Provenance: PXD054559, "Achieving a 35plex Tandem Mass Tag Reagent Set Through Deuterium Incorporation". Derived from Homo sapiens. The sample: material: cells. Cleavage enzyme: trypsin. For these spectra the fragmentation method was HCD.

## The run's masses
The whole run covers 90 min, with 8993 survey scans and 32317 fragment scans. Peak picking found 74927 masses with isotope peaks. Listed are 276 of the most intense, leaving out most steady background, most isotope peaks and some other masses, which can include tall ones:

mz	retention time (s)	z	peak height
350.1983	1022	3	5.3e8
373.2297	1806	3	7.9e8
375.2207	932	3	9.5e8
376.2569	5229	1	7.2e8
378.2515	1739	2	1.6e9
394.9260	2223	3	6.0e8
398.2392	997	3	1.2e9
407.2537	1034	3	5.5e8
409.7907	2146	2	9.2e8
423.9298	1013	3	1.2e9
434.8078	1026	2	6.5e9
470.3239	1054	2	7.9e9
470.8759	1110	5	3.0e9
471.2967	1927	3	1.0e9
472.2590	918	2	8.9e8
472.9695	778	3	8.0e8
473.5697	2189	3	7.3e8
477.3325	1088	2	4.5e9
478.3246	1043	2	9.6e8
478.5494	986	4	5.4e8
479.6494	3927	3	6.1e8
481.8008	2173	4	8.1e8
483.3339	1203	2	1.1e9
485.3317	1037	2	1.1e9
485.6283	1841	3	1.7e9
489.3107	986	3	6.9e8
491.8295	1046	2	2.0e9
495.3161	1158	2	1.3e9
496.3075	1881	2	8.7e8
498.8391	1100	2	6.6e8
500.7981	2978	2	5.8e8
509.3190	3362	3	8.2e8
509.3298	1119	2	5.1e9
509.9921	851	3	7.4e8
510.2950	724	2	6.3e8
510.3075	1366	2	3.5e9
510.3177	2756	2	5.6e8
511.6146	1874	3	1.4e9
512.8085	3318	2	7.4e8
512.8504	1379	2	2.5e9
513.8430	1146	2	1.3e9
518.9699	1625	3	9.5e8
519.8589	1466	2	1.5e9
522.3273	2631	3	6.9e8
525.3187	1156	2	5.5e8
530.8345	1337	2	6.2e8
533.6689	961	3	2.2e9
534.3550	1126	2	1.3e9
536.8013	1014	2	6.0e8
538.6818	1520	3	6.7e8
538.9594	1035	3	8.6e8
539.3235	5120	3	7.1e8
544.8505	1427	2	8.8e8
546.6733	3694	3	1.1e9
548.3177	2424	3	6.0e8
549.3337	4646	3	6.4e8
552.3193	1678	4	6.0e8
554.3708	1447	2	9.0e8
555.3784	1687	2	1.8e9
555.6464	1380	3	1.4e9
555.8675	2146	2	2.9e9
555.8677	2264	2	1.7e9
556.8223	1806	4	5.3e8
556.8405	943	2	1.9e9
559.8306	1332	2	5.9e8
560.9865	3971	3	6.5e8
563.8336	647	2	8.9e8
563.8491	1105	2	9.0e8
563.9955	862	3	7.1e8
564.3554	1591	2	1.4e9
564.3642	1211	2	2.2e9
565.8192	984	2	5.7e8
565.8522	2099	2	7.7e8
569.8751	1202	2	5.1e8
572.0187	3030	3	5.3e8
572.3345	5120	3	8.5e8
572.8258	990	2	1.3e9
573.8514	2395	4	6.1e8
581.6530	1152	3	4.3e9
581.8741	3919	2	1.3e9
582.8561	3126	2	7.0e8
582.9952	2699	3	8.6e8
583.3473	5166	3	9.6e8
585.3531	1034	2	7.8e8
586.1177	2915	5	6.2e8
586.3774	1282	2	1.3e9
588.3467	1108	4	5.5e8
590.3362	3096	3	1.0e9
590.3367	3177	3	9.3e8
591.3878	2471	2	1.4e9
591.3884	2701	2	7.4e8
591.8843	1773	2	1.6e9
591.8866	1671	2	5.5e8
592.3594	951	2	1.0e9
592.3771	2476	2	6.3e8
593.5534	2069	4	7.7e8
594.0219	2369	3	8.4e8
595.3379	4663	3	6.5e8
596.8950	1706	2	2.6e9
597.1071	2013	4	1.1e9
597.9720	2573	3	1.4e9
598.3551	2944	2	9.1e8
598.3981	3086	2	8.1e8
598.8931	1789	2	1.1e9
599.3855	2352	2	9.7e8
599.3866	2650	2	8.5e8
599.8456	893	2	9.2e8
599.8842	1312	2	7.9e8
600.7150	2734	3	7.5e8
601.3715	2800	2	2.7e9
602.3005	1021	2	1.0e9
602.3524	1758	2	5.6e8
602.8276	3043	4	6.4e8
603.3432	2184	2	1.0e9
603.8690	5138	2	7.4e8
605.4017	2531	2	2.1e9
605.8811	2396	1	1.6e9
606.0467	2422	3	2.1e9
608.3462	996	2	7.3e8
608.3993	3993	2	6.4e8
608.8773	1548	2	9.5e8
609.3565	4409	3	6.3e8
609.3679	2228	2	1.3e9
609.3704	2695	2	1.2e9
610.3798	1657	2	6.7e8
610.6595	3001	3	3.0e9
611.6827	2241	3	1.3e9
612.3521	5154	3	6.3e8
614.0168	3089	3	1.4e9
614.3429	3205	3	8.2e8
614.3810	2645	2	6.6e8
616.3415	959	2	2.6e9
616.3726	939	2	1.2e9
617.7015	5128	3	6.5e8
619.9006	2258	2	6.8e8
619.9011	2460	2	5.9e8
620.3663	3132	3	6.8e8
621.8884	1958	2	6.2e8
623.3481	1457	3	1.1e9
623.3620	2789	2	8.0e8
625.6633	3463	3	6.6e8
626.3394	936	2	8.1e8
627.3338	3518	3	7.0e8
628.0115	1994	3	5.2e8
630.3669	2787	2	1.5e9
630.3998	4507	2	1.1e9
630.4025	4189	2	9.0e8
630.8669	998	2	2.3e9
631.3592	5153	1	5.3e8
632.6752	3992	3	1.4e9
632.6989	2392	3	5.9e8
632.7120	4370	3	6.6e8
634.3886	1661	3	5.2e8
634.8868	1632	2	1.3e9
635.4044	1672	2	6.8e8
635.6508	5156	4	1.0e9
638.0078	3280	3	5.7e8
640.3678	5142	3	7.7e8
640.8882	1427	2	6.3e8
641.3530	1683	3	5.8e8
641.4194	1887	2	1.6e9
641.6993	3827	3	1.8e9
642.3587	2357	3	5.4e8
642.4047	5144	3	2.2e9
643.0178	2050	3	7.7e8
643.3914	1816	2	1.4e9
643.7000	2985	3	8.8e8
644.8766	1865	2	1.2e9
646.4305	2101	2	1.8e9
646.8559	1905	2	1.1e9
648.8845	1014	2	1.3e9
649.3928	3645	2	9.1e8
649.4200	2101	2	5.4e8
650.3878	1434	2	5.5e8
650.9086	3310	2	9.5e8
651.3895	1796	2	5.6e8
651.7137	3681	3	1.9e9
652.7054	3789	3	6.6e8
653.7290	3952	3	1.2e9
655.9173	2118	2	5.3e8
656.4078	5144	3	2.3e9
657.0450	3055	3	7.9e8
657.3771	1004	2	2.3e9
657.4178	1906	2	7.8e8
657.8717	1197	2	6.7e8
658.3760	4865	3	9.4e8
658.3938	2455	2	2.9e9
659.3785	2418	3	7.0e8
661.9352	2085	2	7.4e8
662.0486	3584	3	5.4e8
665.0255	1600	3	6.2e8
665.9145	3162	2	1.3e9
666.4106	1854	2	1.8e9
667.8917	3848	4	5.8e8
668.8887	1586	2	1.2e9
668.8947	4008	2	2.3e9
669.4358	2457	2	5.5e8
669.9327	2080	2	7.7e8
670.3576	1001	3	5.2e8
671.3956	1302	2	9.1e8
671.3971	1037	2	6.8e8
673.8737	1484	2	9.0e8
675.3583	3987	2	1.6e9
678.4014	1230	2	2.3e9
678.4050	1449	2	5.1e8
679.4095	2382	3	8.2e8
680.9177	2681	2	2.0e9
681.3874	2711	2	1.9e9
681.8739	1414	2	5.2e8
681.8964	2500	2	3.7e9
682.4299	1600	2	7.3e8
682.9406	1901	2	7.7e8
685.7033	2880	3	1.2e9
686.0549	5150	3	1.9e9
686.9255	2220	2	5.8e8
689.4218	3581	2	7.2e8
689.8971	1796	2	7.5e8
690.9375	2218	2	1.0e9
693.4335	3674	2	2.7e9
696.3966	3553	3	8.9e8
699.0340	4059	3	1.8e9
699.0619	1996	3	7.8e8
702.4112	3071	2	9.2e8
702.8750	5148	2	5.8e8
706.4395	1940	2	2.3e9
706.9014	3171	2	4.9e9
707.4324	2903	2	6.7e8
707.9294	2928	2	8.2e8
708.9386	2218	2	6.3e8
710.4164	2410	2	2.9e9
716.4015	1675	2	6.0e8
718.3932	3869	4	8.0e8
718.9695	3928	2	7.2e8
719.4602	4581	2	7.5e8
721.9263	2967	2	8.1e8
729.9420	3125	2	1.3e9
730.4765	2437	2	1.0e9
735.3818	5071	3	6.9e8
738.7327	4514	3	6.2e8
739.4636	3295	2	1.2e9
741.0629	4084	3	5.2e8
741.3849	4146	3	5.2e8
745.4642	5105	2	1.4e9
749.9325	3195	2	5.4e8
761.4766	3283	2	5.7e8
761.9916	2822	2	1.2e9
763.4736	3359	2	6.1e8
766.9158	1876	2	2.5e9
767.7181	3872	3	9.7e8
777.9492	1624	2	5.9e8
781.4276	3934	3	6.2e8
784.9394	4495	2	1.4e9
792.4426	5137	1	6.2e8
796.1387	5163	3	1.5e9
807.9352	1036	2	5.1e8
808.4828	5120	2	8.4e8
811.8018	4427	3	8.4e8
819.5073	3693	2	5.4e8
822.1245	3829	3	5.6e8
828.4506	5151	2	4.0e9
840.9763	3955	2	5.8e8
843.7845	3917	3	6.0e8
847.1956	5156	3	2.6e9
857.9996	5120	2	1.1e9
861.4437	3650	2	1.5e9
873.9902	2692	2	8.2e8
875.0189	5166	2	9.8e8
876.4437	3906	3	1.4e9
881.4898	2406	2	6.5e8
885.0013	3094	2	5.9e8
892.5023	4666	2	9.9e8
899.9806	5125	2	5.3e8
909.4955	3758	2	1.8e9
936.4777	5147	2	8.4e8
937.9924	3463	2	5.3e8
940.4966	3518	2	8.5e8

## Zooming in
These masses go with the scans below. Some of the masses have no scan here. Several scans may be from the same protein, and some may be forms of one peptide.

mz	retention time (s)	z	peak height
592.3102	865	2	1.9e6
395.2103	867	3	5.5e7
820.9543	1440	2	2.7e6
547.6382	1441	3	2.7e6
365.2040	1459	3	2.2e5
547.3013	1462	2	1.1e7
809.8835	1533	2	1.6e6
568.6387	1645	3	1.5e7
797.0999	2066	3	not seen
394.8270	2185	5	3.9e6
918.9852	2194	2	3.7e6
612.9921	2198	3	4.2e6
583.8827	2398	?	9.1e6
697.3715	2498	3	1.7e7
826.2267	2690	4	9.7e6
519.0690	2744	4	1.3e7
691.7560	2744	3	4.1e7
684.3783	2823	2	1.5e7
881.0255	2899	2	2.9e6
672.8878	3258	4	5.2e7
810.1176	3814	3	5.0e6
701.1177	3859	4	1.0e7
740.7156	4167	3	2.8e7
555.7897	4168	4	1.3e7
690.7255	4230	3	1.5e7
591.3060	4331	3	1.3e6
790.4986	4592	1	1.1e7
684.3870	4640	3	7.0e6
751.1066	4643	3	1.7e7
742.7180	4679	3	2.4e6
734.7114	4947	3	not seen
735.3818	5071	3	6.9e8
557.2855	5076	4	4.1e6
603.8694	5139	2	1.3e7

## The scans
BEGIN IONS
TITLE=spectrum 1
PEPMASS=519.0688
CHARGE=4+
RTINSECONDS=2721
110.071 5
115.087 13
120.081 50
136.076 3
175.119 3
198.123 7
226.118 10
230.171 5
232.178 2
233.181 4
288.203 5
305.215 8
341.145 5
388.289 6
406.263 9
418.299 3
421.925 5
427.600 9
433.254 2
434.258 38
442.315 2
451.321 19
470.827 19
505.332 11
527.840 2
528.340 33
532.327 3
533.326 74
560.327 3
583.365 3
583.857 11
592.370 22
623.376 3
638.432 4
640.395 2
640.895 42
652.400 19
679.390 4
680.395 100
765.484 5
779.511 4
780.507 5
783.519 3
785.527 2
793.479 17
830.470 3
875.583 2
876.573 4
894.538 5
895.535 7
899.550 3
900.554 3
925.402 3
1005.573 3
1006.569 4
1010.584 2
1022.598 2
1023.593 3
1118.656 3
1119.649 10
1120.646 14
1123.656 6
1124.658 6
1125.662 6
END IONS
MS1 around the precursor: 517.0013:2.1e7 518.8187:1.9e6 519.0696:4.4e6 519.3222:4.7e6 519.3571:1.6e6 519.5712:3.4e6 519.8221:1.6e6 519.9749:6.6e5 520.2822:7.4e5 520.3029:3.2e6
Sequence: [TMTpro]-EVFIPQDGK[TMTpro]K[TMTpro] [firm]
Annotated peaks: 120.08 [imm(F)], 198.12 [PQ-CO internal], 226.12 [PQ internal], 305.22 [whole tag], 341.15 [PQD internal], 406.26 [a(1)], 427.60 [y(6)+++], 434.26 [b(1)], 442.32 [y(2)++], 451.32 [y(1)], 470.83 [y(3)++], 505.33 [a(2)], 528.34 [y(4)++], 533.33 [b(2)], 583.37 [y(5)-H2O++], 583.86 [y(5)-NH3++], 592.37 [y(5)++], 640.90 [y(6)++], 652.40 [a(3)], 680.40 [b(3)], 765.48 [a(4)], 793.48 [b(4)], 830.47 [PQDGK[TMTpro] internal]

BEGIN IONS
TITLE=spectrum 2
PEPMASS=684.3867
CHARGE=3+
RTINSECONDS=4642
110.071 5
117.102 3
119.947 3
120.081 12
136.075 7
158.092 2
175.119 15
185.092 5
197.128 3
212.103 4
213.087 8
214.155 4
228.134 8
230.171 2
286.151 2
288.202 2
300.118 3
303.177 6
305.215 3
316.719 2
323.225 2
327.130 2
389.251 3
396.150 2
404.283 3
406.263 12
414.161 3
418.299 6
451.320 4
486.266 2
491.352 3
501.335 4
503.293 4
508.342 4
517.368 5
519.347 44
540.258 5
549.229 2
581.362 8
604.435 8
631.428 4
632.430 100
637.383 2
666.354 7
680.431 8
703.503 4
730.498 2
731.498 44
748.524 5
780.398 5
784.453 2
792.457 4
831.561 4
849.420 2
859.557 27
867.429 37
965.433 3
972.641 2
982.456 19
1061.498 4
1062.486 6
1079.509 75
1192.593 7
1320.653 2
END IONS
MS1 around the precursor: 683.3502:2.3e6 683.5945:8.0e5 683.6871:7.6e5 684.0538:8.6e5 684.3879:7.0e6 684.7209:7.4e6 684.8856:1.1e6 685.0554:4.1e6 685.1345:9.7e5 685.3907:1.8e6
Sequence: [TMTpro]-TLLVQLPDSNYNTLR [firm]
Annotated peaks: 136.08 [imm(Y)], 158.09 [y(1)-NH3], 175.12 [y(1)], 185.09 [PD-CO internal], 213.09 [PD internal], 228.13 [VQ internal], 288.20 [y(2)], 300.12 [PDS internal], 305.22 [whole tag], 389.25 [y(3)], 406.26 [b(1)], 414.16 [PDSN internal], 486.27 [y(4)-NH3], 491.35 [a(2)], 501.34 [b(2)-H2O], 503.29 [y(4)], 519.35 [b(2)], 540.26 [y(9)++], 604.44 [a(3)], 632.43 [b(3)], 666.35 [y(5)], 703.50 [a(4)], 731.50 [b(4)], 780.40 [y(6)], 831.56 [a(5)], 849.42 [y(7)-H2O], 859.56 [b(5)], 867.43 [y(7)], 965.43 [y(8)-NH3], 972.64 [b(6)], 982.46 [y(8)], 1061.50 [y(9)-H2O], 1062.49 [y(9)-NH3], 1079.51 [y(9)], 1192.59 [y(10)], 1320.65 [y(11)]

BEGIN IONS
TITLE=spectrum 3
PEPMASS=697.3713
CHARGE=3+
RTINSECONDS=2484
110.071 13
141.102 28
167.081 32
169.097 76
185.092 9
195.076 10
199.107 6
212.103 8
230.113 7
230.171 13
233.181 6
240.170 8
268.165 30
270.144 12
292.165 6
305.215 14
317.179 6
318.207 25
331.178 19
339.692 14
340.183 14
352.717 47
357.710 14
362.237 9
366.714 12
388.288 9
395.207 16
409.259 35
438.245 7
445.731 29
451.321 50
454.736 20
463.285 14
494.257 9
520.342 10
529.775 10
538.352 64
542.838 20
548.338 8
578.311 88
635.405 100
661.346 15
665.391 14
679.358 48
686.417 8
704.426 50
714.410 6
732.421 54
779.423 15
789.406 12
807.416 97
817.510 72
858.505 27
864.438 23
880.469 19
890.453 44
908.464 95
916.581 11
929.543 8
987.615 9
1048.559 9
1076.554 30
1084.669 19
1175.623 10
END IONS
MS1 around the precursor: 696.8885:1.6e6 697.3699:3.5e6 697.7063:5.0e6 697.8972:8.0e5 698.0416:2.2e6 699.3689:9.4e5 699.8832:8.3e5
Sequence: no confident match

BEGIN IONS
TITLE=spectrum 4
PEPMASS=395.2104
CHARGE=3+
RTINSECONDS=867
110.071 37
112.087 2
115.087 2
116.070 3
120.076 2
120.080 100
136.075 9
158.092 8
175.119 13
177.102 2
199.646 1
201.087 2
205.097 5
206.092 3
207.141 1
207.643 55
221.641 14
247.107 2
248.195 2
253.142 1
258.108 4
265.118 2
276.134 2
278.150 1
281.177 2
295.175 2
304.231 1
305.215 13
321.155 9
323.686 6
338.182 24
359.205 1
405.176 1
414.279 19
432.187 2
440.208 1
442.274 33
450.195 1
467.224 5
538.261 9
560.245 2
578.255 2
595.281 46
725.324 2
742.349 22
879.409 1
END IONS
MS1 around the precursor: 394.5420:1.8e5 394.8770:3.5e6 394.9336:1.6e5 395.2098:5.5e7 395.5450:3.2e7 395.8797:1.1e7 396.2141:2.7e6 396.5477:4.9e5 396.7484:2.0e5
Sequence: [TMTpro]-HFGAEYR [firm]
Annotated peaks: 110.07 [imm(H)], 112.09 [imm(R-NH3)], 120.08 [imm(F)], 136.08 [imm(Y)], 158.09 [y(1)-NH3], 175.12 [y(1)], 177.10 [FG-CO internal], 201.09 [AE internal], 205.10 [FG internal], 221.64 [b(1)++], 258.11 [GAE internal], 276.13 [FGA internal], 295.18 [b(2)++], 305.22 [whole tag], 321.16 [y(2)-NH3], 323.69 [b(3)++], 338.18 [y(2)], 359.21 [b(4)++], 405.18 [FGAE internal], 414.28 [a(1)], 442.27 [b(1)], 450.20 [y(3)-NH3], 467.22 [y(3)], 538.26 [y(4)], 578.26 [y(5)-NH3], 595.28 [y(5)], 725.32 [y(6)-NH3], 742.35 [y(6)]

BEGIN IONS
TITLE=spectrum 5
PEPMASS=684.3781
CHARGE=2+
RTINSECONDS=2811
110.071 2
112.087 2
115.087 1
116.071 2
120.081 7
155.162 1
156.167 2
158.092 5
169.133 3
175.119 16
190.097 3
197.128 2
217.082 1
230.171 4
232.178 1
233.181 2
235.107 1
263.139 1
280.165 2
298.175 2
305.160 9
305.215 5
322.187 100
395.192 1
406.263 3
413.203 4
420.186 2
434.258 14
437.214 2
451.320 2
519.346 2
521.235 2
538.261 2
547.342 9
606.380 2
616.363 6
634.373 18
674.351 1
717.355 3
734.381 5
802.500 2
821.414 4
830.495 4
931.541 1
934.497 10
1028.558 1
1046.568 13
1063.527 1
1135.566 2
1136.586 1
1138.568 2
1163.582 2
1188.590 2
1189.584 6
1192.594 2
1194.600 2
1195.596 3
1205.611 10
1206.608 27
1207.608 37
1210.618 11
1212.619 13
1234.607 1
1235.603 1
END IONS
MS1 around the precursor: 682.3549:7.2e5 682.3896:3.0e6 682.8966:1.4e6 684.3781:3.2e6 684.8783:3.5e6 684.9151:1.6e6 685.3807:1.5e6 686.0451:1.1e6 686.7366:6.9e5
Sequence: [TMTpro]-ELSPVTDFR [firm]
Annotated peaks: 112.09 [imm(R-NH3)], 120.08 [imm(F)], 158.09 [y(1)-NH3], 169.13 [PV-CO internal], 175.12 [y(1)], 197.13 [PV internal], 217.08 [TD internal], 280.17 [LSP-H2O internal], 298.18 [LSP internal], 305.16 [y(2)-NH3], 305.22 [whole tag], 322.19 [y(2)], 406.26 [a(1)], 413.20 [PVTD internal], 420.19 [y(3)-NH3], 434.26 [b(1)], 437.21 [y(3)], 519.35 [a(2)], 521.24 [y(4)-NH3], 538.26 [y(4)], 547.34 [b(2)], 606.38 [a(3)], 616.36 [b(3)-H2O], 634.37 [b(3)], 717.36 [y(6)-NH3], 734.38 [y(6)], 802.50 [a(5)], 821.41 [y(7)], 830.50 [b(5)], 931.54 [b(6)], 934.50 [y(8)], 1028.56 [b(7)-H2O], 1046.57 [b(7)]

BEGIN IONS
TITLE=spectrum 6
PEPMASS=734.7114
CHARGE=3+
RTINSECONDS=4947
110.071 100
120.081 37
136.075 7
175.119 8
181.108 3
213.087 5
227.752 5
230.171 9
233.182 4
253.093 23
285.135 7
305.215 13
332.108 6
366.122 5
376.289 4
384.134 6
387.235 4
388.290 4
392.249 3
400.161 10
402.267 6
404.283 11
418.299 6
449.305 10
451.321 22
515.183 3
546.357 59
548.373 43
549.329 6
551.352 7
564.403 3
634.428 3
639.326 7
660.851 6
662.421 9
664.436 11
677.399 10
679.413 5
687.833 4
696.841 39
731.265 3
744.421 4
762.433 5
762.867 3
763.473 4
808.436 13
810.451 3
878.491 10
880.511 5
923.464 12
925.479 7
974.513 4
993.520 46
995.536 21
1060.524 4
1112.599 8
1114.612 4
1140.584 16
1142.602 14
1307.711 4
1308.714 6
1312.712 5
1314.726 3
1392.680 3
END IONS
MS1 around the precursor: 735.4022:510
Sequence: [TMTpro]-VFITDDFHD[Dehydrated]M[Oxidation]MPK[TMTpro] [fair]; or [TMTpro]-VFITDDFH[Oxidation]D[Dehydrated]MMPK[TMTpro] [speculative]; or [TMTpro]-VFITDDFHD[Dehydrated]MM[Oxidation]PK[TMTpro] [speculative]
The doubt is over which residue is modified.
Annotated peaks (first sequence): 110.07 [imm(H)], 120.08 [imm(F)], 305.22 [whole tag], 332.11 [TDD internal], 376.29 [a(1)], 400.16 [DFH internal], 404.28 [b(1)], 451.32 [y(1)], 548.37 [y(2)], 551.35 [b(2)], 664.44 [b(3)], 679.41 [y(3)], 808.44 [y(4)-H2O], 880.51 [b(5)], 923.46 [y(5)], 995.54 [b(6)], 1060.52 [y(6)], 1114.61 [a(7)], 1142.60 [b(7)]

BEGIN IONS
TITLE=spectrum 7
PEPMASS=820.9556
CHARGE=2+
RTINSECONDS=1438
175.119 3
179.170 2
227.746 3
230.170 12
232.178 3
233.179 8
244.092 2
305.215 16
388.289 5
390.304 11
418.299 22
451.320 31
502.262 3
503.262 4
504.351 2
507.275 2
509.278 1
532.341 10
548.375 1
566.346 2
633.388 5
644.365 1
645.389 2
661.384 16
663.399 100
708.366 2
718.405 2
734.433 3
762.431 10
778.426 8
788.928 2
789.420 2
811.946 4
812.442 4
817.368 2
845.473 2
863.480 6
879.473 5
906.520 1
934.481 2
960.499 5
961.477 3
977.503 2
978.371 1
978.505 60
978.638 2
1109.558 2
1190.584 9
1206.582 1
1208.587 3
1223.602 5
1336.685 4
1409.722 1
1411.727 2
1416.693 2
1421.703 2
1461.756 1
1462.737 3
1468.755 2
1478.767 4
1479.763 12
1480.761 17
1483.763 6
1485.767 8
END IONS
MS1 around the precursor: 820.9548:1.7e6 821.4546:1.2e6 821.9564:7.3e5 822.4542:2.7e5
Sequence: [TMTpro]-LNETTDPDK[TMTpro] [firm]
Annotated peaks: 244.09 [NE internal], 305.22 [whole tag], 390.30 [a(1)], 418.30 [b(1)], 451.32 [y(1)], 504.35 [a(2)], 532.34 [b(2)], 566.35 [y(2)], 633.39 [a(3)], 645.39 [y(3)-H2O], 661.38 [b(3)], 663.40 [y(3)], 734.43 [a(4)], 762.43 [b(4)], 778.43 [y(4)], 811.95 [parent-H2O++], 812.44 [parent-NH3++], 845.47 [b(5)-H2O], 863.48 [b(5)], 879.47 [y(5)], 960.50 [b(6)-H2O], 961.48 [b(6)-NH3], 978.51 [b(6)], 1109.56 [y(7)], 1190.58 [b(8)], 1206.58 [y(8)-NH3], 1223.60 [y(8)]

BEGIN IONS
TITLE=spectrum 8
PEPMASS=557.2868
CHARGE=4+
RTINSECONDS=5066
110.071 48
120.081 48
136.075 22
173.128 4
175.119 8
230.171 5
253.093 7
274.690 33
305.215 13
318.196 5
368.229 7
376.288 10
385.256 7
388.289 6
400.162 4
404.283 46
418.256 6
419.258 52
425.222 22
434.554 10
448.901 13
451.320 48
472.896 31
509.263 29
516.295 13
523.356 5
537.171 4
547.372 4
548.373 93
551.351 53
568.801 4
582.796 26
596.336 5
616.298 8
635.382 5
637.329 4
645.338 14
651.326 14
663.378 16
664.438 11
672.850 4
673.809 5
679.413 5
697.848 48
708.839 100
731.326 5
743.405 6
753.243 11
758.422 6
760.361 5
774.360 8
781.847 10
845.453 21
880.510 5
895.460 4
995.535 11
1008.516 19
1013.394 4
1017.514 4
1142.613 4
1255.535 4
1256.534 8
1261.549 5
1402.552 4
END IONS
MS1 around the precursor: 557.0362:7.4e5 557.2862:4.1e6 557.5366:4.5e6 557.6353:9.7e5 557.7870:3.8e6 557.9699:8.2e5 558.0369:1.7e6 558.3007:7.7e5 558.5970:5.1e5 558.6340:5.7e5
Sequence: unassigned

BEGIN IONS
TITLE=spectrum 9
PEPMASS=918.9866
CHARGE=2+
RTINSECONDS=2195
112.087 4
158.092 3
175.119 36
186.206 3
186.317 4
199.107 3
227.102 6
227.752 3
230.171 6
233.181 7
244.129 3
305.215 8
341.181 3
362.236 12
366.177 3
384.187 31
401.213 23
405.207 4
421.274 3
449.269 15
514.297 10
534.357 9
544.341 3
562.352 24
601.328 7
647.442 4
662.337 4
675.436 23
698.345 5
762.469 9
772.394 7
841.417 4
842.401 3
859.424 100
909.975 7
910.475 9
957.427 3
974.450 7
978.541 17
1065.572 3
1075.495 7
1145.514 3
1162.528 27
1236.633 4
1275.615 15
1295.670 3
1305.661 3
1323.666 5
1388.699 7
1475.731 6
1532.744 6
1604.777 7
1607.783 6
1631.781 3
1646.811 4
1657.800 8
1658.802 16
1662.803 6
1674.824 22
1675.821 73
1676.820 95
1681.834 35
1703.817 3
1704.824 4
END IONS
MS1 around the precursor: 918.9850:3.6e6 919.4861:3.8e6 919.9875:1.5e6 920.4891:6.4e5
Sequence: [TMTpro]-GSLISTDSGNSLPER [firm]
Annotated peaks: 112.09 [imm(R-NH3)], 158.09 [y(1)-NH3], 175.12 [y(1)], 199.11 [PE-CO internal], 227.10 [PE internal], 305.22 [whole tag], 362.24 [b(1)], 384.19 [y(3)-NH3], 401.21 [y(3)], 421.27 [a(2)], 449.27 [b(2)], 514.30 [y(4)], 534.36 [a(3)], 544.34 [b(3)-H2O], 562.35 [b(3)], 601.33 [y(5)], 647.44 [a(4)], 675.44 [b(4)], 698.35 [y(6)-NH3], 762.47 [b(5)], 772.39 [y(7)], 841.42 [y(8)-H2O], 842.40 [y(8)-NH3], 859.42 [y(8)], 909.98 [parent-H2O++], 910.48 [parent-NH3++], 957.43 [y(9)-NH3], 974.45 [y(9)], 978.54 [b(7)], 1065.57 [b(8)], 1075.50 [y(10)], 1145.51 [y(11)-NH3], 1162.53 [y(11)], 1236.63 [b(10)], 1275.62 [y(12)], 1295.67 [a(11)], 1305.66 [b(11)-H2O], 1323.67 [b(11)], 1388.70 [y(13)], 1475.73 [y(14)]

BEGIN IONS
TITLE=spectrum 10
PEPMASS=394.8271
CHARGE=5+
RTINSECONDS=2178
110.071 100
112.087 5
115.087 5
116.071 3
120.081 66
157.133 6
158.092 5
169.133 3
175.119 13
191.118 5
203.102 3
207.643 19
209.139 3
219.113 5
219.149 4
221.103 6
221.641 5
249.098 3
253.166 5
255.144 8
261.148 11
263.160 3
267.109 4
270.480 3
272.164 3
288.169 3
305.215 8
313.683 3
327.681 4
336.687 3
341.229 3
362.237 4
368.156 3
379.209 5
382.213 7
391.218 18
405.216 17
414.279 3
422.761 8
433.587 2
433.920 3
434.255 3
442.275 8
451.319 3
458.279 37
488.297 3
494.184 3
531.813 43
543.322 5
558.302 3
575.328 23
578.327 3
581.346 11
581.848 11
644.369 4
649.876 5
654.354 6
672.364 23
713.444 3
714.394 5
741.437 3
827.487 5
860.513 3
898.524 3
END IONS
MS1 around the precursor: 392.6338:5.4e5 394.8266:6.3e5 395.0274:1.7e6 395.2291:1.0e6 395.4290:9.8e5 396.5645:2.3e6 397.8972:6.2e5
Sequence: [TMTpro]-HTEHVFALRPVGFR [firm]
Annotated peaks: 110.07 [imm(H)], 112.09 [imm(R-NH3)], 120.08 [imm(F)], 158.09 [y(1)-NH3], 175.12 [y(1)], 191.12 [FA-CO internal], 219.11 [FA internal], 221.64 [b(1)++], 249.10 [EH-H2O internal], 263.16 [b(2)-H2O++], 267.11 [EH internal], 270.48 [b(4)+++], 272.16 [b(2)++], 288.17 [y(5)++], 305.22 [whole tag], 327.68 [b(3)-H2O++], 336.69 [b(3)++], 341.23 [ALR internal], 368.16 [TEH internal], 379.21 [y(3)], 405.22 [b(4)++], 414.28 [a(1)], 422.76 [y(7)++], 433.59 [y(11)+++], 433.92 [y(11)+++ 13C], 434.26 [y(11)+++ 13C2], 442.28 [b(1)], 458.28 [y(8)++], 488.30 [FALR internal], 531.81 [y(9)++], 543.32 [b(2)], 558.30 [y(5)-NH3], 575.33 [y(5)], 581.35 [y(10)++], 581.85 [y(10)++ 13C], 644.37 [a(3)], 649.88 [y(11)++], 654.35 [b(3)-H2O], 672.36 [b(3)], 714.39 [y(12)++], 827.49 [y(7)-NH3], 898.52 [y(8)-NH3]

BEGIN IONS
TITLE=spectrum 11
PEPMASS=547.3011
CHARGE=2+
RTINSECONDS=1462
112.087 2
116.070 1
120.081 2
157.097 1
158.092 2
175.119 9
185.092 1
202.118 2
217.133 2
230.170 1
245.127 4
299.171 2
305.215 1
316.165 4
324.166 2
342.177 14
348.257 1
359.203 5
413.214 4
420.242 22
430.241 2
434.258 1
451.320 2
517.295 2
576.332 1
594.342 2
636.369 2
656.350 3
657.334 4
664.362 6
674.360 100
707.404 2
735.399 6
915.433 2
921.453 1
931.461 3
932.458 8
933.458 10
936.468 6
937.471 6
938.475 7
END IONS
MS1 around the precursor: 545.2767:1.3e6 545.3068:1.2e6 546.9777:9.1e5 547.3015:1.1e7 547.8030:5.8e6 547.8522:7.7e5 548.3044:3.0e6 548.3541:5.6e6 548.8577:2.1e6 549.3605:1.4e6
Sequence: [TMTpro]-DPFAPSR [firm]
Annotated peaks: 112.09 [imm(R-NH3)], 120.08 [imm(F)], 157.10 [PS-CO internal], 158.09 [y(1)-NH3], 175.12 [y(1)], 185.09 [PS internal], 245.13 [y(2)-NH3], 305.22 [whole tag], 316.17 [PFA internal], 342.18 [y(3)-NH3], 359.20 [y(3)], 413.21 [y(4)-NH3], 420.24 [b(1)], 430.24 [y(4)], 517.30 [b(2)], 636.37 [a(3)], 656.35 [y(6)-H2O], 657.33 [y(6)-NH3], 664.36 [b(3)], 674.36 [y(6)], 707.40 [a(4)], 735.40 [b(4)]

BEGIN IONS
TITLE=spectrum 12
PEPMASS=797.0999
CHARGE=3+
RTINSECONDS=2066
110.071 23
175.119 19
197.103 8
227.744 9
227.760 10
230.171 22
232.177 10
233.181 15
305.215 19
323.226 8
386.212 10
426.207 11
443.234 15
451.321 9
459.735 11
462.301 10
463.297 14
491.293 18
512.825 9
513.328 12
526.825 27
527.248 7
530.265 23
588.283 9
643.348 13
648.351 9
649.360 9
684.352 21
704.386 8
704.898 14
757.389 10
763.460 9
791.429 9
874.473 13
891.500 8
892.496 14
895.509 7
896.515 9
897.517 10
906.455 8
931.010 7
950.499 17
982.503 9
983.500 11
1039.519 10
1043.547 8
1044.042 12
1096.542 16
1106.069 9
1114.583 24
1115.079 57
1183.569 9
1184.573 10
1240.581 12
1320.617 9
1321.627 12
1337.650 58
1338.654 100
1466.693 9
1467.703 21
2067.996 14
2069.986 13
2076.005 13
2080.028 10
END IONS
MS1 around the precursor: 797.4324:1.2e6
Sequence: [TMTpro]-WK[TMTpro]EPGSGGPQNLSGPGGR [firm]
Annotated peaks: 175.12 [y(1)], 305.22 [whole tag], 386.21 [y(4)], 426.21 [y(5)-NH3], 443.23 [y(5)], 462.30 [b(2)++], 463.30 [a(1)], 491.29 [b(1)], 526.83 [b(3)++], 530.27 [y(6)], 643.35 [y(7)], 704.39 [b(8)++], 757.39 [y(8)], 791.43 [parent-NH3+++], 982.50 [y(10)], 983.50 [y(10) 13C], 1039.52 [y(11)], 1096.54 [y(12)], 1183.57 [y(13)], 1184.57 [y(13) 13C], 1240.58 [y(14)], 1320.62 [y(15)-NH3], 1321.63 [y(15)-NH3 13C], 1337.65 [y(15)], 1466.69 [y(16)]

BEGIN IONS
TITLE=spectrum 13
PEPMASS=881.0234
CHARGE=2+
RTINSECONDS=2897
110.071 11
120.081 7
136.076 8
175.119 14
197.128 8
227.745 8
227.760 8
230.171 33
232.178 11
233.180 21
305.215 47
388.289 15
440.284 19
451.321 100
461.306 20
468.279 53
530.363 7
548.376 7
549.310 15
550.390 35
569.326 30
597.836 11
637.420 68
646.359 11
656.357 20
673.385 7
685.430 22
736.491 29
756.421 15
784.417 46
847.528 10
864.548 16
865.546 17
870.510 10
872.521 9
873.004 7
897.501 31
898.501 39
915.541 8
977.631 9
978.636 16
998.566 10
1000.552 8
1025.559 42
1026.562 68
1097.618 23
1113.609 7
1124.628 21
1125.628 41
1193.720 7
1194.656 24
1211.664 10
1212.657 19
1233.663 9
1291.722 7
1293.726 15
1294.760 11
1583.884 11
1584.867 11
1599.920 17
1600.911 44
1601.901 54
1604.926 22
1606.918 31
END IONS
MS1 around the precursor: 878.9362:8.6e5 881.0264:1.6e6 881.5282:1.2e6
Sequence: [TMTpro]-YTSQLQVSVK[TMTpro] [firm]
Annotated peaks: 136.08 [imm(Y)], 305.22 [whole tag], 440.28 [a(1)], 451.32 [y(1)], 468.28 [b(1)], 550.39 [y(2)], 569.33 [b(2)], 637.42 [y(3)], 656.36 [b(3)], 736.49 [y(4)], 756.42 [a(4)], 784.42 [b(4)], 847.53 [y(5)-NH3], 864.55 [y(5)], 865.55 [y(5) 13C], 897.50 [b(5)], 977.63 [y(6)], 1025.56 [b(6)], 1124.63 [b(7)], 1211.66 [b(8)]

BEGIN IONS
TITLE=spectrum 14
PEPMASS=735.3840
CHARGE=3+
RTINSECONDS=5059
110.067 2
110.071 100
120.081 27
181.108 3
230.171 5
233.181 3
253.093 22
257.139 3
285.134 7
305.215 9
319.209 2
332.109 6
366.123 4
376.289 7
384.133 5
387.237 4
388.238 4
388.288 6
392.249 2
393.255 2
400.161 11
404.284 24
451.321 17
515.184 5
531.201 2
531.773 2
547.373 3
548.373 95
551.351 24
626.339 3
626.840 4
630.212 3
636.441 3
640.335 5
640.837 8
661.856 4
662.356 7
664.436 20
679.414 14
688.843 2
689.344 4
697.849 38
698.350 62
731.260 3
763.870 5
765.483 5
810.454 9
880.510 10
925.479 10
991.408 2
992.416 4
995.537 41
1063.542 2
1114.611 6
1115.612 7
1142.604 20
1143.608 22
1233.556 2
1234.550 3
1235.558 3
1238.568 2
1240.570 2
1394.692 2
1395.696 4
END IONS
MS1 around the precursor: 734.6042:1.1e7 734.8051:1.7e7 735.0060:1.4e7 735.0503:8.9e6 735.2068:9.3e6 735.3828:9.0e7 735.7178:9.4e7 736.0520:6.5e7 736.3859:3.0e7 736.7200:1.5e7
Sequence: [TMTpro]-VFITDDFHDMMPK[TMTpro] [firm]
Annotated peaks: 110.07 [imm(H)], 120.08 [imm(F)], 253.09 [HD internal], 257.14 [FH-CO internal], 285.13 [FH internal], 305.22 [whole tag], 332.11 [TDD internal], 376.29 [a(1)], 384.13 [HDM internal], 400.16 [DFH internal], 404.28 [b(1)], 451.32 [y(1)], 531.20 [FHDM internal], 531.77 [y(6)++], 548.37 [y(2)], 551.35 [b(2)], 636.44 [a(3)], 640.34 [b(8)++], 640.84 [b(8)++ 13C], 664.44 [b(3)], 679.41 [y(3)], 688.84 [b(9)-H2O++], 697.85 [b(9)++], 698.35 [b(9)++ 13C], 765.48 [b(4)], 810.45 [y(4)], 880.51 [b(5)], 925.48 [y(5)], 995.54 [b(6)], 1114.61 [a(7)], 1115.61 [a(7) 13C], 1142.60 [b(7)], 1143.61 [b(7) 13C], 1394.69 [b(9)]

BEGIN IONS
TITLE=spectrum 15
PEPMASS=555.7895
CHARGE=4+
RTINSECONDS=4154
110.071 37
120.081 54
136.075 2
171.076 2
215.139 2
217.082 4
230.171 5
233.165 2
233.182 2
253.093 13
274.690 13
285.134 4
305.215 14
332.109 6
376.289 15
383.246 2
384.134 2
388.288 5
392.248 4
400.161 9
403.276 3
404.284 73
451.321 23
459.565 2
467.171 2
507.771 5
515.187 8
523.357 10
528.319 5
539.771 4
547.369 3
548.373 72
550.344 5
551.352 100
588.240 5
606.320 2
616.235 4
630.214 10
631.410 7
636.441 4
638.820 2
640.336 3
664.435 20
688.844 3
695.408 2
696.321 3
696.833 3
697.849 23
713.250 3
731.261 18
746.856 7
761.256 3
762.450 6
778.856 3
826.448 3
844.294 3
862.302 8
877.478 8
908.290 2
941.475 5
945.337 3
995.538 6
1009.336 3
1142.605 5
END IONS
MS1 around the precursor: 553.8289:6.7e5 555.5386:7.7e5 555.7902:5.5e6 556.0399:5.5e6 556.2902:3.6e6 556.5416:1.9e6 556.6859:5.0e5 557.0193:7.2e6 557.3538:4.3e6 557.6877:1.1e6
Compared with scan 14, the neutral mass is about 16.00 Da heavier. Shared peaks include that scan's b(2), b(3), b(6), b(7), b(8)++, b(9)++, y(1) and y(2). Moved by the same mass, divided by the ion's charge: scan 14's y(3) to 695.41, y(4) to 826.45, y(5) to 941.48, y(6)++ to 539.77.
Sequence: [TMTpro]-VFITDDFHDMM[Oxidation]PK[TMTpro] [good]
Annotated peaks: 110.07 [imm(H)], 120.08 [imm(F)], 215.14 [IT internal], 217.08 [TD internal], 253.09 [HD internal], 274.69 [y(2)++], 285.13 [FH internal], 305.22 [whole tag], 332.11 [TDD internal], 376.29 [a(1)], 384.13 [HDM internal], 400.16 [DFH internal], 404.28 [b(1)], 451.32 [y(1)], 507.77 [y(6)-CH4SO++], 515.19 [DDFH internal], 523.36 [a(2)], 539.77 [y(6)++], 548.37 [y(2)], 551.35 [b(2)], 631.41 [y(3)-CH4SO], 636.44 [a(3)], 640.34 [b(8)++], 664.44 [b(3)], 688.84 [b(9)-H2O++], 695.41 [y(3)], 697.85 [b(9)++], 746.86 [y(10)-CH4SO++], 762.45 [y(4)-CH4SO], 778.86 [y(10)++], 826.45 [y(4)], 877.48 [y(5)-CH4SO], 941.48 [y(5)], 995.54 [b(6)], 1142.61 [b(7)]

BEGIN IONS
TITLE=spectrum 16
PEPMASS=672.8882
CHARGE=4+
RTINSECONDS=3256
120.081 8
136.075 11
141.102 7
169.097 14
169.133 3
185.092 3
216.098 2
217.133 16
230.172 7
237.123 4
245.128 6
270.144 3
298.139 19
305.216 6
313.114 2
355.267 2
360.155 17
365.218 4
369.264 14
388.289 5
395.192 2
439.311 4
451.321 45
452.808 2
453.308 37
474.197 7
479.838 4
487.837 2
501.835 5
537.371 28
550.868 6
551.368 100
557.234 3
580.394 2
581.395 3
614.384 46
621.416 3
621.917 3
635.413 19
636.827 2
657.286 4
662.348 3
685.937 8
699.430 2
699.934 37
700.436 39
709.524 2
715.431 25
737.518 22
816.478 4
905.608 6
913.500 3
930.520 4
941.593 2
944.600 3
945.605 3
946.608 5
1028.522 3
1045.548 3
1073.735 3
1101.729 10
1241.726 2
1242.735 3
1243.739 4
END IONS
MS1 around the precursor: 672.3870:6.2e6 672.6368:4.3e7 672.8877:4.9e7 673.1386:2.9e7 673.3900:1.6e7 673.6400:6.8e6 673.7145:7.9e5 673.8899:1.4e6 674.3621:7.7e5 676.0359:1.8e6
Sequence: [TMTpro]-K[TMTpro]PAPVPAEPFDNTTYK[TMTpro] with an M+1 precursor [firm]
Annotated peaks: 120.08 [imm(F)], 136.08 [imm(Y)], 141.10 [PA-CO internal], 169.10 [PA internal], 216.10 [NT internal], 217.13 [PF-CO internal], 245.13 [PF internal], 298.14 [PAE internal], 305.22 [whole tag], 360.16 [PFD internal], 365.22 [PAPV internal], 369.26 [b(1)++], 395.19 [PAEP internal], 451.32 [y(1)], 453.31 [b(3)++], 474.20 [PFDN internal], 501.84 [b(4)++], 551.37 [b(5)++], 614.38 [y(2)], 635.41 [b(7)++], 636.83 [y(8)-NH3++], 657.29 [PAEPFD internal], 699.93 [b(8)++], 700.44 [b(8)++ 13C], 709.52 [a(1)], 715.43 [y(3)], 737.52 [b(1)], 816.48 [y(4)], 905.61 [b(3)], 913.50 [y(5)-NH3], 930.52 [y(5)], 1028.52 [y(6)-NH3], 1045.55 [y(6)], 1073.74 [a(5)], 1101.73 [b(5)]

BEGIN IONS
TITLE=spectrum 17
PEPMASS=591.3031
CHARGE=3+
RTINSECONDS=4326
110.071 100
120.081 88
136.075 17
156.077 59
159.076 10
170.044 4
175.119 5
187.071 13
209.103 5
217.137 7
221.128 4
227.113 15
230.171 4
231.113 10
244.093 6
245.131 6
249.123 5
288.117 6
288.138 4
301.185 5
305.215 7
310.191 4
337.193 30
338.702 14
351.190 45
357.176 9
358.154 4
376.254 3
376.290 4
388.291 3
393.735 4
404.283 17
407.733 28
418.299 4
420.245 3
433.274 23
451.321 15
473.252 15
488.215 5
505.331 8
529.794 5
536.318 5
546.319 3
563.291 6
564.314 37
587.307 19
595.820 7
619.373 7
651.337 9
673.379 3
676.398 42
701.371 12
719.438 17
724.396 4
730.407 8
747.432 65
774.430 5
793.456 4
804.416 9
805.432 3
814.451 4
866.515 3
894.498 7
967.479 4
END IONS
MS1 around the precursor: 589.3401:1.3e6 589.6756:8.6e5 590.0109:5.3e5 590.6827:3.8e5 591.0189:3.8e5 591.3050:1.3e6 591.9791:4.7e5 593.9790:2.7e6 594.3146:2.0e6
Sequence: [TMTpro]-QMHLMIDQLMAH [firm]
Annotated peaks: 110.07 [imm(H)], 156.08 [y(1)], 209.10 [y(2)-H2O], 217.14 [LM-CO internal], 227.11 [y(2)], 244.09 [DQ internal], 245.13 [LM internal], 305.22 [whole tag], 351.19 [b(3)++], 357.18 [IDQ internal], 358.15 [y(3)], 407.73 [b(4)++], 433.27 [b(1)], 473.25 [b(5)++], 488.22 [MIDQ internal], 529.79 [b(6)++], 536.32 [a(2)], 564.31 [b(2)], 587.31 [b(7)++], 651.34 [b(8)++], 673.38 [a(3)], 701.37 [b(3)], 814.45 [b(4)]

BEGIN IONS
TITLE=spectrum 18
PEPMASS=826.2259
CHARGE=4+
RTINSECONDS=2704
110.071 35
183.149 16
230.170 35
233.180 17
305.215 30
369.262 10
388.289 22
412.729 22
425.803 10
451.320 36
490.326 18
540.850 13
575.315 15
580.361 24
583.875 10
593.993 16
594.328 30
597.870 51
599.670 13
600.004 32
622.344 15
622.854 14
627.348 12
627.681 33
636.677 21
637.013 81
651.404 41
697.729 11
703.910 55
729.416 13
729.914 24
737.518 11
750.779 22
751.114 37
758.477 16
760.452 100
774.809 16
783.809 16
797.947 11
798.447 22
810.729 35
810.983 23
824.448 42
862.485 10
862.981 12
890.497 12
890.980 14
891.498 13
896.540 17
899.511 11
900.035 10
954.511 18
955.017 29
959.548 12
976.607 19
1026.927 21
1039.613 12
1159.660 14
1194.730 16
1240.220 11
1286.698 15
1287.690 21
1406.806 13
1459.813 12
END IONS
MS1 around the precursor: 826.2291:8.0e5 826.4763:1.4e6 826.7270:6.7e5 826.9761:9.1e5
Sequence: [TMTpro]-K[TMTpro]LETNPDIK[TMTpro]PSNVEPM[Oxidation]EK[TMTpro] [firm]
Annotated peaks: 305.22 [whole tag], 369.26 [b(1)++], 412.73 [y(4)++], 425.80 [b(2)++], 451.32 [y(1)], 490.33 [b(3)++], 540.85 [b(4)++], 580.36 [y(2)], 597.87 [b(5)++], 651.40 [b(9)+++], 703.91 [b(7)++], 737.52 [b(1)], 750.78 [b(12)+++], 751.11 [b(12)+++ 13C], 758.48 [PDIK[TMTpro] internal], 760.45 [b(8)++], 783.81 [b(13)+++], 824.45 [y(4)], 976.61 [b(9)++], 1194.73 [b(5)], 1286.70 [y(9)-CH4SO], 1287.69 [y(9)-CH4SO 13C], 1406.81 [b(7)]

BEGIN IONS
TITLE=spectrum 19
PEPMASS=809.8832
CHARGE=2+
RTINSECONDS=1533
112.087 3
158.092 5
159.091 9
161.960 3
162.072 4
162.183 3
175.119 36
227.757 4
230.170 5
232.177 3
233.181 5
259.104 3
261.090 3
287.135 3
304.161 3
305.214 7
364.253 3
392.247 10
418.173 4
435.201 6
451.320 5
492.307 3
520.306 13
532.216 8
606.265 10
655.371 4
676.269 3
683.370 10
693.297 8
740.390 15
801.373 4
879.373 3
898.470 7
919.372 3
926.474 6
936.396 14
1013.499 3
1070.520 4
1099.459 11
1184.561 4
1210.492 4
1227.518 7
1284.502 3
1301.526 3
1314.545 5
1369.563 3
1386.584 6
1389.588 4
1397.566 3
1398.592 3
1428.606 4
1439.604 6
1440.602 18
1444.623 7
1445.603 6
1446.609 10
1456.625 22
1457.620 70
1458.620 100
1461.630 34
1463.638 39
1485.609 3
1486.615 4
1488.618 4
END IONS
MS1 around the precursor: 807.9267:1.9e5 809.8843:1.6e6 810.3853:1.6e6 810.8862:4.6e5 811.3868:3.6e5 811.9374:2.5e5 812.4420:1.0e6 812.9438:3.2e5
Sequence: [TMTpro]-SQYGWSGNMER [firm]
Annotated peaks: 112.09 [imm(R-NH3)], 158.09 [y(1)-NH3], 159.09 [imm(W)], 175.12 [y(1)], 259.10 [SGN internal], 287.14 [y(2)-NH3], 304.16 [y(2)], 305.21 [whole tag], 364.25 [a(1)], 392.25 [b(1)], 418.17 [y(3)-NH3], 435.20 [y(3)], 492.31 [a(2)], 520.31 [b(2)], 532.22 [y(4)-NH3], 606.27 [y(5)], 655.37 [a(3)], 676.27 [y(6)-NH3], 683.37 [b(3)], 693.30 [y(6)], 740.39 [b(4)], 801.37 [parent-NH3++], 879.37 [y(7)], 898.47 [a(5)], 919.37 [y(8)-NH3], 926.47 [b(5)], 936.40 [y(8)], 1013.50 [b(6)], 1070.52 [b(7)], 1099.46 [y(9)], 1184.56 [b(8)], 1210.49 [y(10)-NH3], 1227.52 [y(10)]

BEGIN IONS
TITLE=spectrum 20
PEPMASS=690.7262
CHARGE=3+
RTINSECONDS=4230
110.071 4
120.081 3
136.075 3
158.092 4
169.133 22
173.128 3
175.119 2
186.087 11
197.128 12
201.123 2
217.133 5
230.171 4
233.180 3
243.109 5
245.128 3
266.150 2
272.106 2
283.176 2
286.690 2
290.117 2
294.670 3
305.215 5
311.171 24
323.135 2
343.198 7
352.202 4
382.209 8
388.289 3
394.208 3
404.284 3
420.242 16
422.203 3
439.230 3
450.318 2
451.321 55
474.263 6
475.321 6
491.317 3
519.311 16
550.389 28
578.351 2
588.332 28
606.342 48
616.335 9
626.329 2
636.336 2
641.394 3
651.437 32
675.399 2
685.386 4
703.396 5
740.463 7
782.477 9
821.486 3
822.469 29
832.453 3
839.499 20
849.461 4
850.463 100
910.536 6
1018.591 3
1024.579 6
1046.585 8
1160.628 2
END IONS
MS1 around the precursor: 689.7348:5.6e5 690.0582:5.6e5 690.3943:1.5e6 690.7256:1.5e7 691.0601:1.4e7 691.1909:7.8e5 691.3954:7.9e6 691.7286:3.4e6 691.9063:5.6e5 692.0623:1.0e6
Sequence: [TMTpro]-DVSPFPVNAGMTVK[TMTpro] [firm]
Annotated peaks: 120.08 [imm(F)], 158.09 [NA-CO internal], 169.13 [PV-CO internal], 173.13 [TV-CO internal], 186.09 [NA internal], 197.13 [PV internal], 201.12 [TV internal], 217.13 [PF-CO internal], 243.11 [NAG internal], 245.13 [PF internal], 272.11 [GMT-H2O internal], 290.12 [GMT internal], 305.22 [whole tag], 311.17 [PVN internal], 382.21 [PVNA internal], 420.24 [b(1)], 439.23 [PVNAG internal], 451.32 [y(1)], 491.32 [a(2)], 519.31 [b(2)], 550.39 [y(2)], 578.35 [a(3)], 588.33 [b(3)-H2O], 606.34 [b(3)], 626.33 [PFPVNA internal], 651.44 [y(3)], 675.40 [a(4)], 685.39 [b(4)-H2O], 703.40 [b(4)], 782.48 [y(4)], 821.49 [y(5)-H2O], 822.47 [y(5)-NH3], 832.45 [b(5)-H2O], 839.50 [y(5)], 850.46 [b(5)], 910.54 [y(6)], 1018.59 [a(7)], 1024.58 [y(7)], 1046.59 [b(7)], 1160.63 [b(8)]

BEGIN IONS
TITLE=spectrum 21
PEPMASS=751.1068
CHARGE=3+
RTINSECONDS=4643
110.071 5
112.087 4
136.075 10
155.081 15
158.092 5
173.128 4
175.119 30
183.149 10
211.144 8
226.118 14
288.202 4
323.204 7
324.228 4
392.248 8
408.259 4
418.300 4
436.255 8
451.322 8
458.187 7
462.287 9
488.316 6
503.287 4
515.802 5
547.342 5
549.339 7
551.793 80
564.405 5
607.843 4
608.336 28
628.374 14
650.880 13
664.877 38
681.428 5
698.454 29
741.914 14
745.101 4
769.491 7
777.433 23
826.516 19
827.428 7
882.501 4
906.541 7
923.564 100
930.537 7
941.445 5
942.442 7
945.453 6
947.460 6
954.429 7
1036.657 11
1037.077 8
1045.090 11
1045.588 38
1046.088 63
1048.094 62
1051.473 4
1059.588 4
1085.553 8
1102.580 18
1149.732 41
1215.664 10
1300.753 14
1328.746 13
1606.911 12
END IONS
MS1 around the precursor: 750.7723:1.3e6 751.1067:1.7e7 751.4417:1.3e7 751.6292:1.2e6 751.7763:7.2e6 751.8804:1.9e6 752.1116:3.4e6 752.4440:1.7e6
Sequence: [TMTpro]-SPRPTGSDLLPGAPILSLR [firm]
Annotated peaks: 112.09 [imm(R-NH3)], 155.08 [PG internal], 158.09 [y(1)-NH3], 175.12 [y(1)], 183.15 [LP-CO internal], 211.14 [LP internal], 226.12 [PGA internal], 288.20 [y(2)], 323.20 [b(3)++], 324.23 [LLP internal], 392.25 [b(1)], 436.26 [PGAPI internal], 458.19 [PTGSD internal], 462.29 [y(9)++], 488.32 [y(4)], 549.34 [PGAPIL internal], 551.79 [b(8)++], 608.34 [b(9)++], 628.37 [b(3)-NH3], 664.88 [b(10)++], 681.43 [y(6)-NH3], 698.45 [y(6)], 741.91 [b(12)++], 745.10 [parent-H2O+++], 769.49 [y(7)], 777.43 [b(13)++], 826.52 [y(8)], 882.50 [b(15)++], 906.54 [y(9)-NH3], 923.56 [y(9)], 930.54 [y(18)++], 1036.66 [y(10)], 1085.55 [b(8)-NH3], 1102.58 [b(8)], 1149.73 [y(11)], 1215.66 [b(9)], 1300.75 [a(10)], 1328.75 [b(10)], 1606.91 [y(16)]

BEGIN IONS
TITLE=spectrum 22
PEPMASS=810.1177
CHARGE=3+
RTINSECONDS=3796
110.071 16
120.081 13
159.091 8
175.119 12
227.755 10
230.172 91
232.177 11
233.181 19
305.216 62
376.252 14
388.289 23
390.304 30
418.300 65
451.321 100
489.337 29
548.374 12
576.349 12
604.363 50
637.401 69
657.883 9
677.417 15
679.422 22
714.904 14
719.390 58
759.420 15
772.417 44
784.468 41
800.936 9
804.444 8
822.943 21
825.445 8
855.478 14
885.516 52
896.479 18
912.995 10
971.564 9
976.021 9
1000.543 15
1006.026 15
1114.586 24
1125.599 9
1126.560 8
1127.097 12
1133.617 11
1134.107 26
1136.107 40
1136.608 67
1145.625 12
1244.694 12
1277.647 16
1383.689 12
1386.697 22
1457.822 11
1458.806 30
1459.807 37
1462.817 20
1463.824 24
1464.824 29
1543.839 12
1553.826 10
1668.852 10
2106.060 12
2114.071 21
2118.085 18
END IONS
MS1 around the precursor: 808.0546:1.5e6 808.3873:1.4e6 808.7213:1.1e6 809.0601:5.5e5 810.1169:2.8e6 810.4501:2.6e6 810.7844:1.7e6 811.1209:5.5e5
Sequence: [TMTpro]-IADDK[TMTpro]YNDTFWK[TMTpro] [firm]
Annotated peaks: 120.08 [imm(F)], 159.09 [imm(W)], 305.22 [whole tag], 390.30 [a(1)], 418.30 [b(1)], 451.32 [y(1)], 489.34 [b(2)], 576.35 [b(5)++], 604.36 [b(3)], 637.40 [y(2)], 657.88 [b(6)++], 714.90 [b(7)++], 719.39 [b(4)], 772.42 [b(8)++], 784.47 [y(3)], 804.44 [parent-NH3+++], 822.94 [b(9)++], 825.45 [DK[TMTpro]YN internal], 855.48 [y(8)++], 885.52 [y(4)], 896.48 [b(10)++], 913.00 [y(9)++], 1000.54 [y(5)], 1006.03 [y(11)++], 1114.59 [y(6)], 1277.65 [y(7)], 1543.84 [b(8)]

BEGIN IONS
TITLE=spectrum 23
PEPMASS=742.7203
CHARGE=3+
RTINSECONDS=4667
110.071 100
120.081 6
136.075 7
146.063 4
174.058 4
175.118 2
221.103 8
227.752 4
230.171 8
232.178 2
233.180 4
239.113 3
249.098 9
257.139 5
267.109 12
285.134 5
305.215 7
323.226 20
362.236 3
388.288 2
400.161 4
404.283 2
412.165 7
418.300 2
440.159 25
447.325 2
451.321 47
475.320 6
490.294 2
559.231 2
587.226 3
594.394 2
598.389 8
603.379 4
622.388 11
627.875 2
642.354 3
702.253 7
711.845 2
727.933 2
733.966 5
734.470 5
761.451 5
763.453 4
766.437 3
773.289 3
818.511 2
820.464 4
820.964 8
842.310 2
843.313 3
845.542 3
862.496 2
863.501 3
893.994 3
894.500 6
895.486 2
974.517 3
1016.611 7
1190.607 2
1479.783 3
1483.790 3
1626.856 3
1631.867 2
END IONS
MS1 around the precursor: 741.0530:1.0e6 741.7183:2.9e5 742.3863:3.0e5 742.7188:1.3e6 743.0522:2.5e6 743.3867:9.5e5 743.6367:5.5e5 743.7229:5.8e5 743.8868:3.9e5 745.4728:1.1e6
Sequence: unknown

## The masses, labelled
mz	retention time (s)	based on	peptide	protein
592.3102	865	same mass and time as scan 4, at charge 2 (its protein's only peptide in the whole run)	[TMTpro]-HFGAEYR	TYMS (rests on one peptide)
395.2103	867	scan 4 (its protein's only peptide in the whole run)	[TMTpro]-HFGAEYR	TYMS (rests on one peptide)
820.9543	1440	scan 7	[TMTpro]-LNETTDPDK[TMTpro]	CARS1
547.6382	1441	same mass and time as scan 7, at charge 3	[TMTpro]-LNETTDPDK[TMTpro]	CARS1
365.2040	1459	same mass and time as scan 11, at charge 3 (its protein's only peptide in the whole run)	[TMTpro]-DPFAPSR	SCYL1 (rests on one peptide)
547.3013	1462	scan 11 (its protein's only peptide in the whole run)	[TMTpro]-DPFAPSR	SCYL1 (rests on one peptide)
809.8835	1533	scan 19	[TMTpro]-SQYGWSGNMER	HSP90B1 (or a close relative)
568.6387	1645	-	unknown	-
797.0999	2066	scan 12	[TMTpro]-WK[TMTpro]EPGSGGPQNLSGPGGR	SMG9
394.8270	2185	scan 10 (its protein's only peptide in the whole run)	[TMTpro]-HTEHVFALRPVGFR	ITGB5 (rests on one peptide)
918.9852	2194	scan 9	[TMTpro]-GSLISTDSGNSLPER	DOCK9
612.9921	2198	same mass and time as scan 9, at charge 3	[TMTpro]-GSLISTDSGNSLPER	DOCK9
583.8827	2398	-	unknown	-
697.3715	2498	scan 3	unknown	-
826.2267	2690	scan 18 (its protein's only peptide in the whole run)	[TMTpro]-K[TMTpro]LETNPDIK[TMTpro]PSNVEPM[Oxidation]EK[TMTpro]	GNL3 (rests on one peptide)
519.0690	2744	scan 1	[TMTpro]-EVFIPQDGK[TMTpro]K[TMTpro]	CARS1
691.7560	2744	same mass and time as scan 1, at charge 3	[TMTpro]-EVFIPQDGK[TMTpro]K[TMTpro]	CARS1
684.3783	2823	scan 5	[TMTpro]-ELSPVTDFR	U2AF1 (or a close relative)
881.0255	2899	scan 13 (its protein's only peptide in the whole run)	[TMTpro]-YTSQLQVSVK[TMTpro]	CEP170B (rests on one peptide)
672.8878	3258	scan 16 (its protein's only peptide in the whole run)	[TMTpro]-K[TMTpro]PAPVPAEPFDNTTYK[TMTpro] with an M+1 precursor	NDUFV3 (rests on one peptide)
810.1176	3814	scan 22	[TMTpro]-IADDK[TMTpro]YNDTFWK[TMTpro]	HSP90B1
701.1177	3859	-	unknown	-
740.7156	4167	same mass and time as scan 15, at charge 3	[TMTpro]-VFITDDFHDMM[Oxidation]PK[TMTpro]	HSP90B1
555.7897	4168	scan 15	[TMTpro]-VFITDDFHDMM[Oxidation]PK[TMTpro]	HSP90B1
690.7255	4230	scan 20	[TMTpro]-DVSPFPVNAGMTVK[TMTpro]	DOCK9
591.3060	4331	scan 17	[TMTpro]-QMHLMIDQLMAH	SMG9
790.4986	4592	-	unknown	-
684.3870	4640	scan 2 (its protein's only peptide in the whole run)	[TMTpro]-TLLVQLPDSNYNTLR	GMIP (rests on one peptide)
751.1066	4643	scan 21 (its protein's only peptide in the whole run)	[TMTpro]-SPRPTGSDLLPGAPILSLR	STK11IP (rests on one peptide)
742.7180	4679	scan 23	unknown	-
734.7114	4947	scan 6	[TMTpro]-VFITDDFHD[Dehydrated]M[Oxidation]MPK[TMTpro] (site uncertain)	HSP90B1
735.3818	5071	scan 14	[TMTpro]-VFITDDFHDMMPK[TMTpro]	HSP90B1
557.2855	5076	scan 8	unknown	-
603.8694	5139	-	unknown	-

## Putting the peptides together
- Scans 1 and 7: 2 peptides of Cysteine--tRNA ligase, cytoplasmic (CARS1, P49589). These scans cover residues 40-49 and 140-148 of its 748 residues.
- Scans 6, 14, 15, 19 and 22: 3 peptides of Endoplasmin (HSP90B1, P14625). These scans cover residues 416-428, 475-486 and 650-660 of its 803 residues. 1 of the peptides could also come from a close relative.
- Scans 9 and 20: 2 peptides of Dedicator of cytokinesis protein 9 (DOCK9, Q9BZ29). These scans cover residues 1184-1197 and 1254-1268 of its 2069 residues.
- Scans 12 and 17: 2 peptides of Nonsense-mediated mRNA decay factor SMG9 (SMG9, Q9H0W8). These scans cover residues 20-37 and 386-397 of its 520 residues.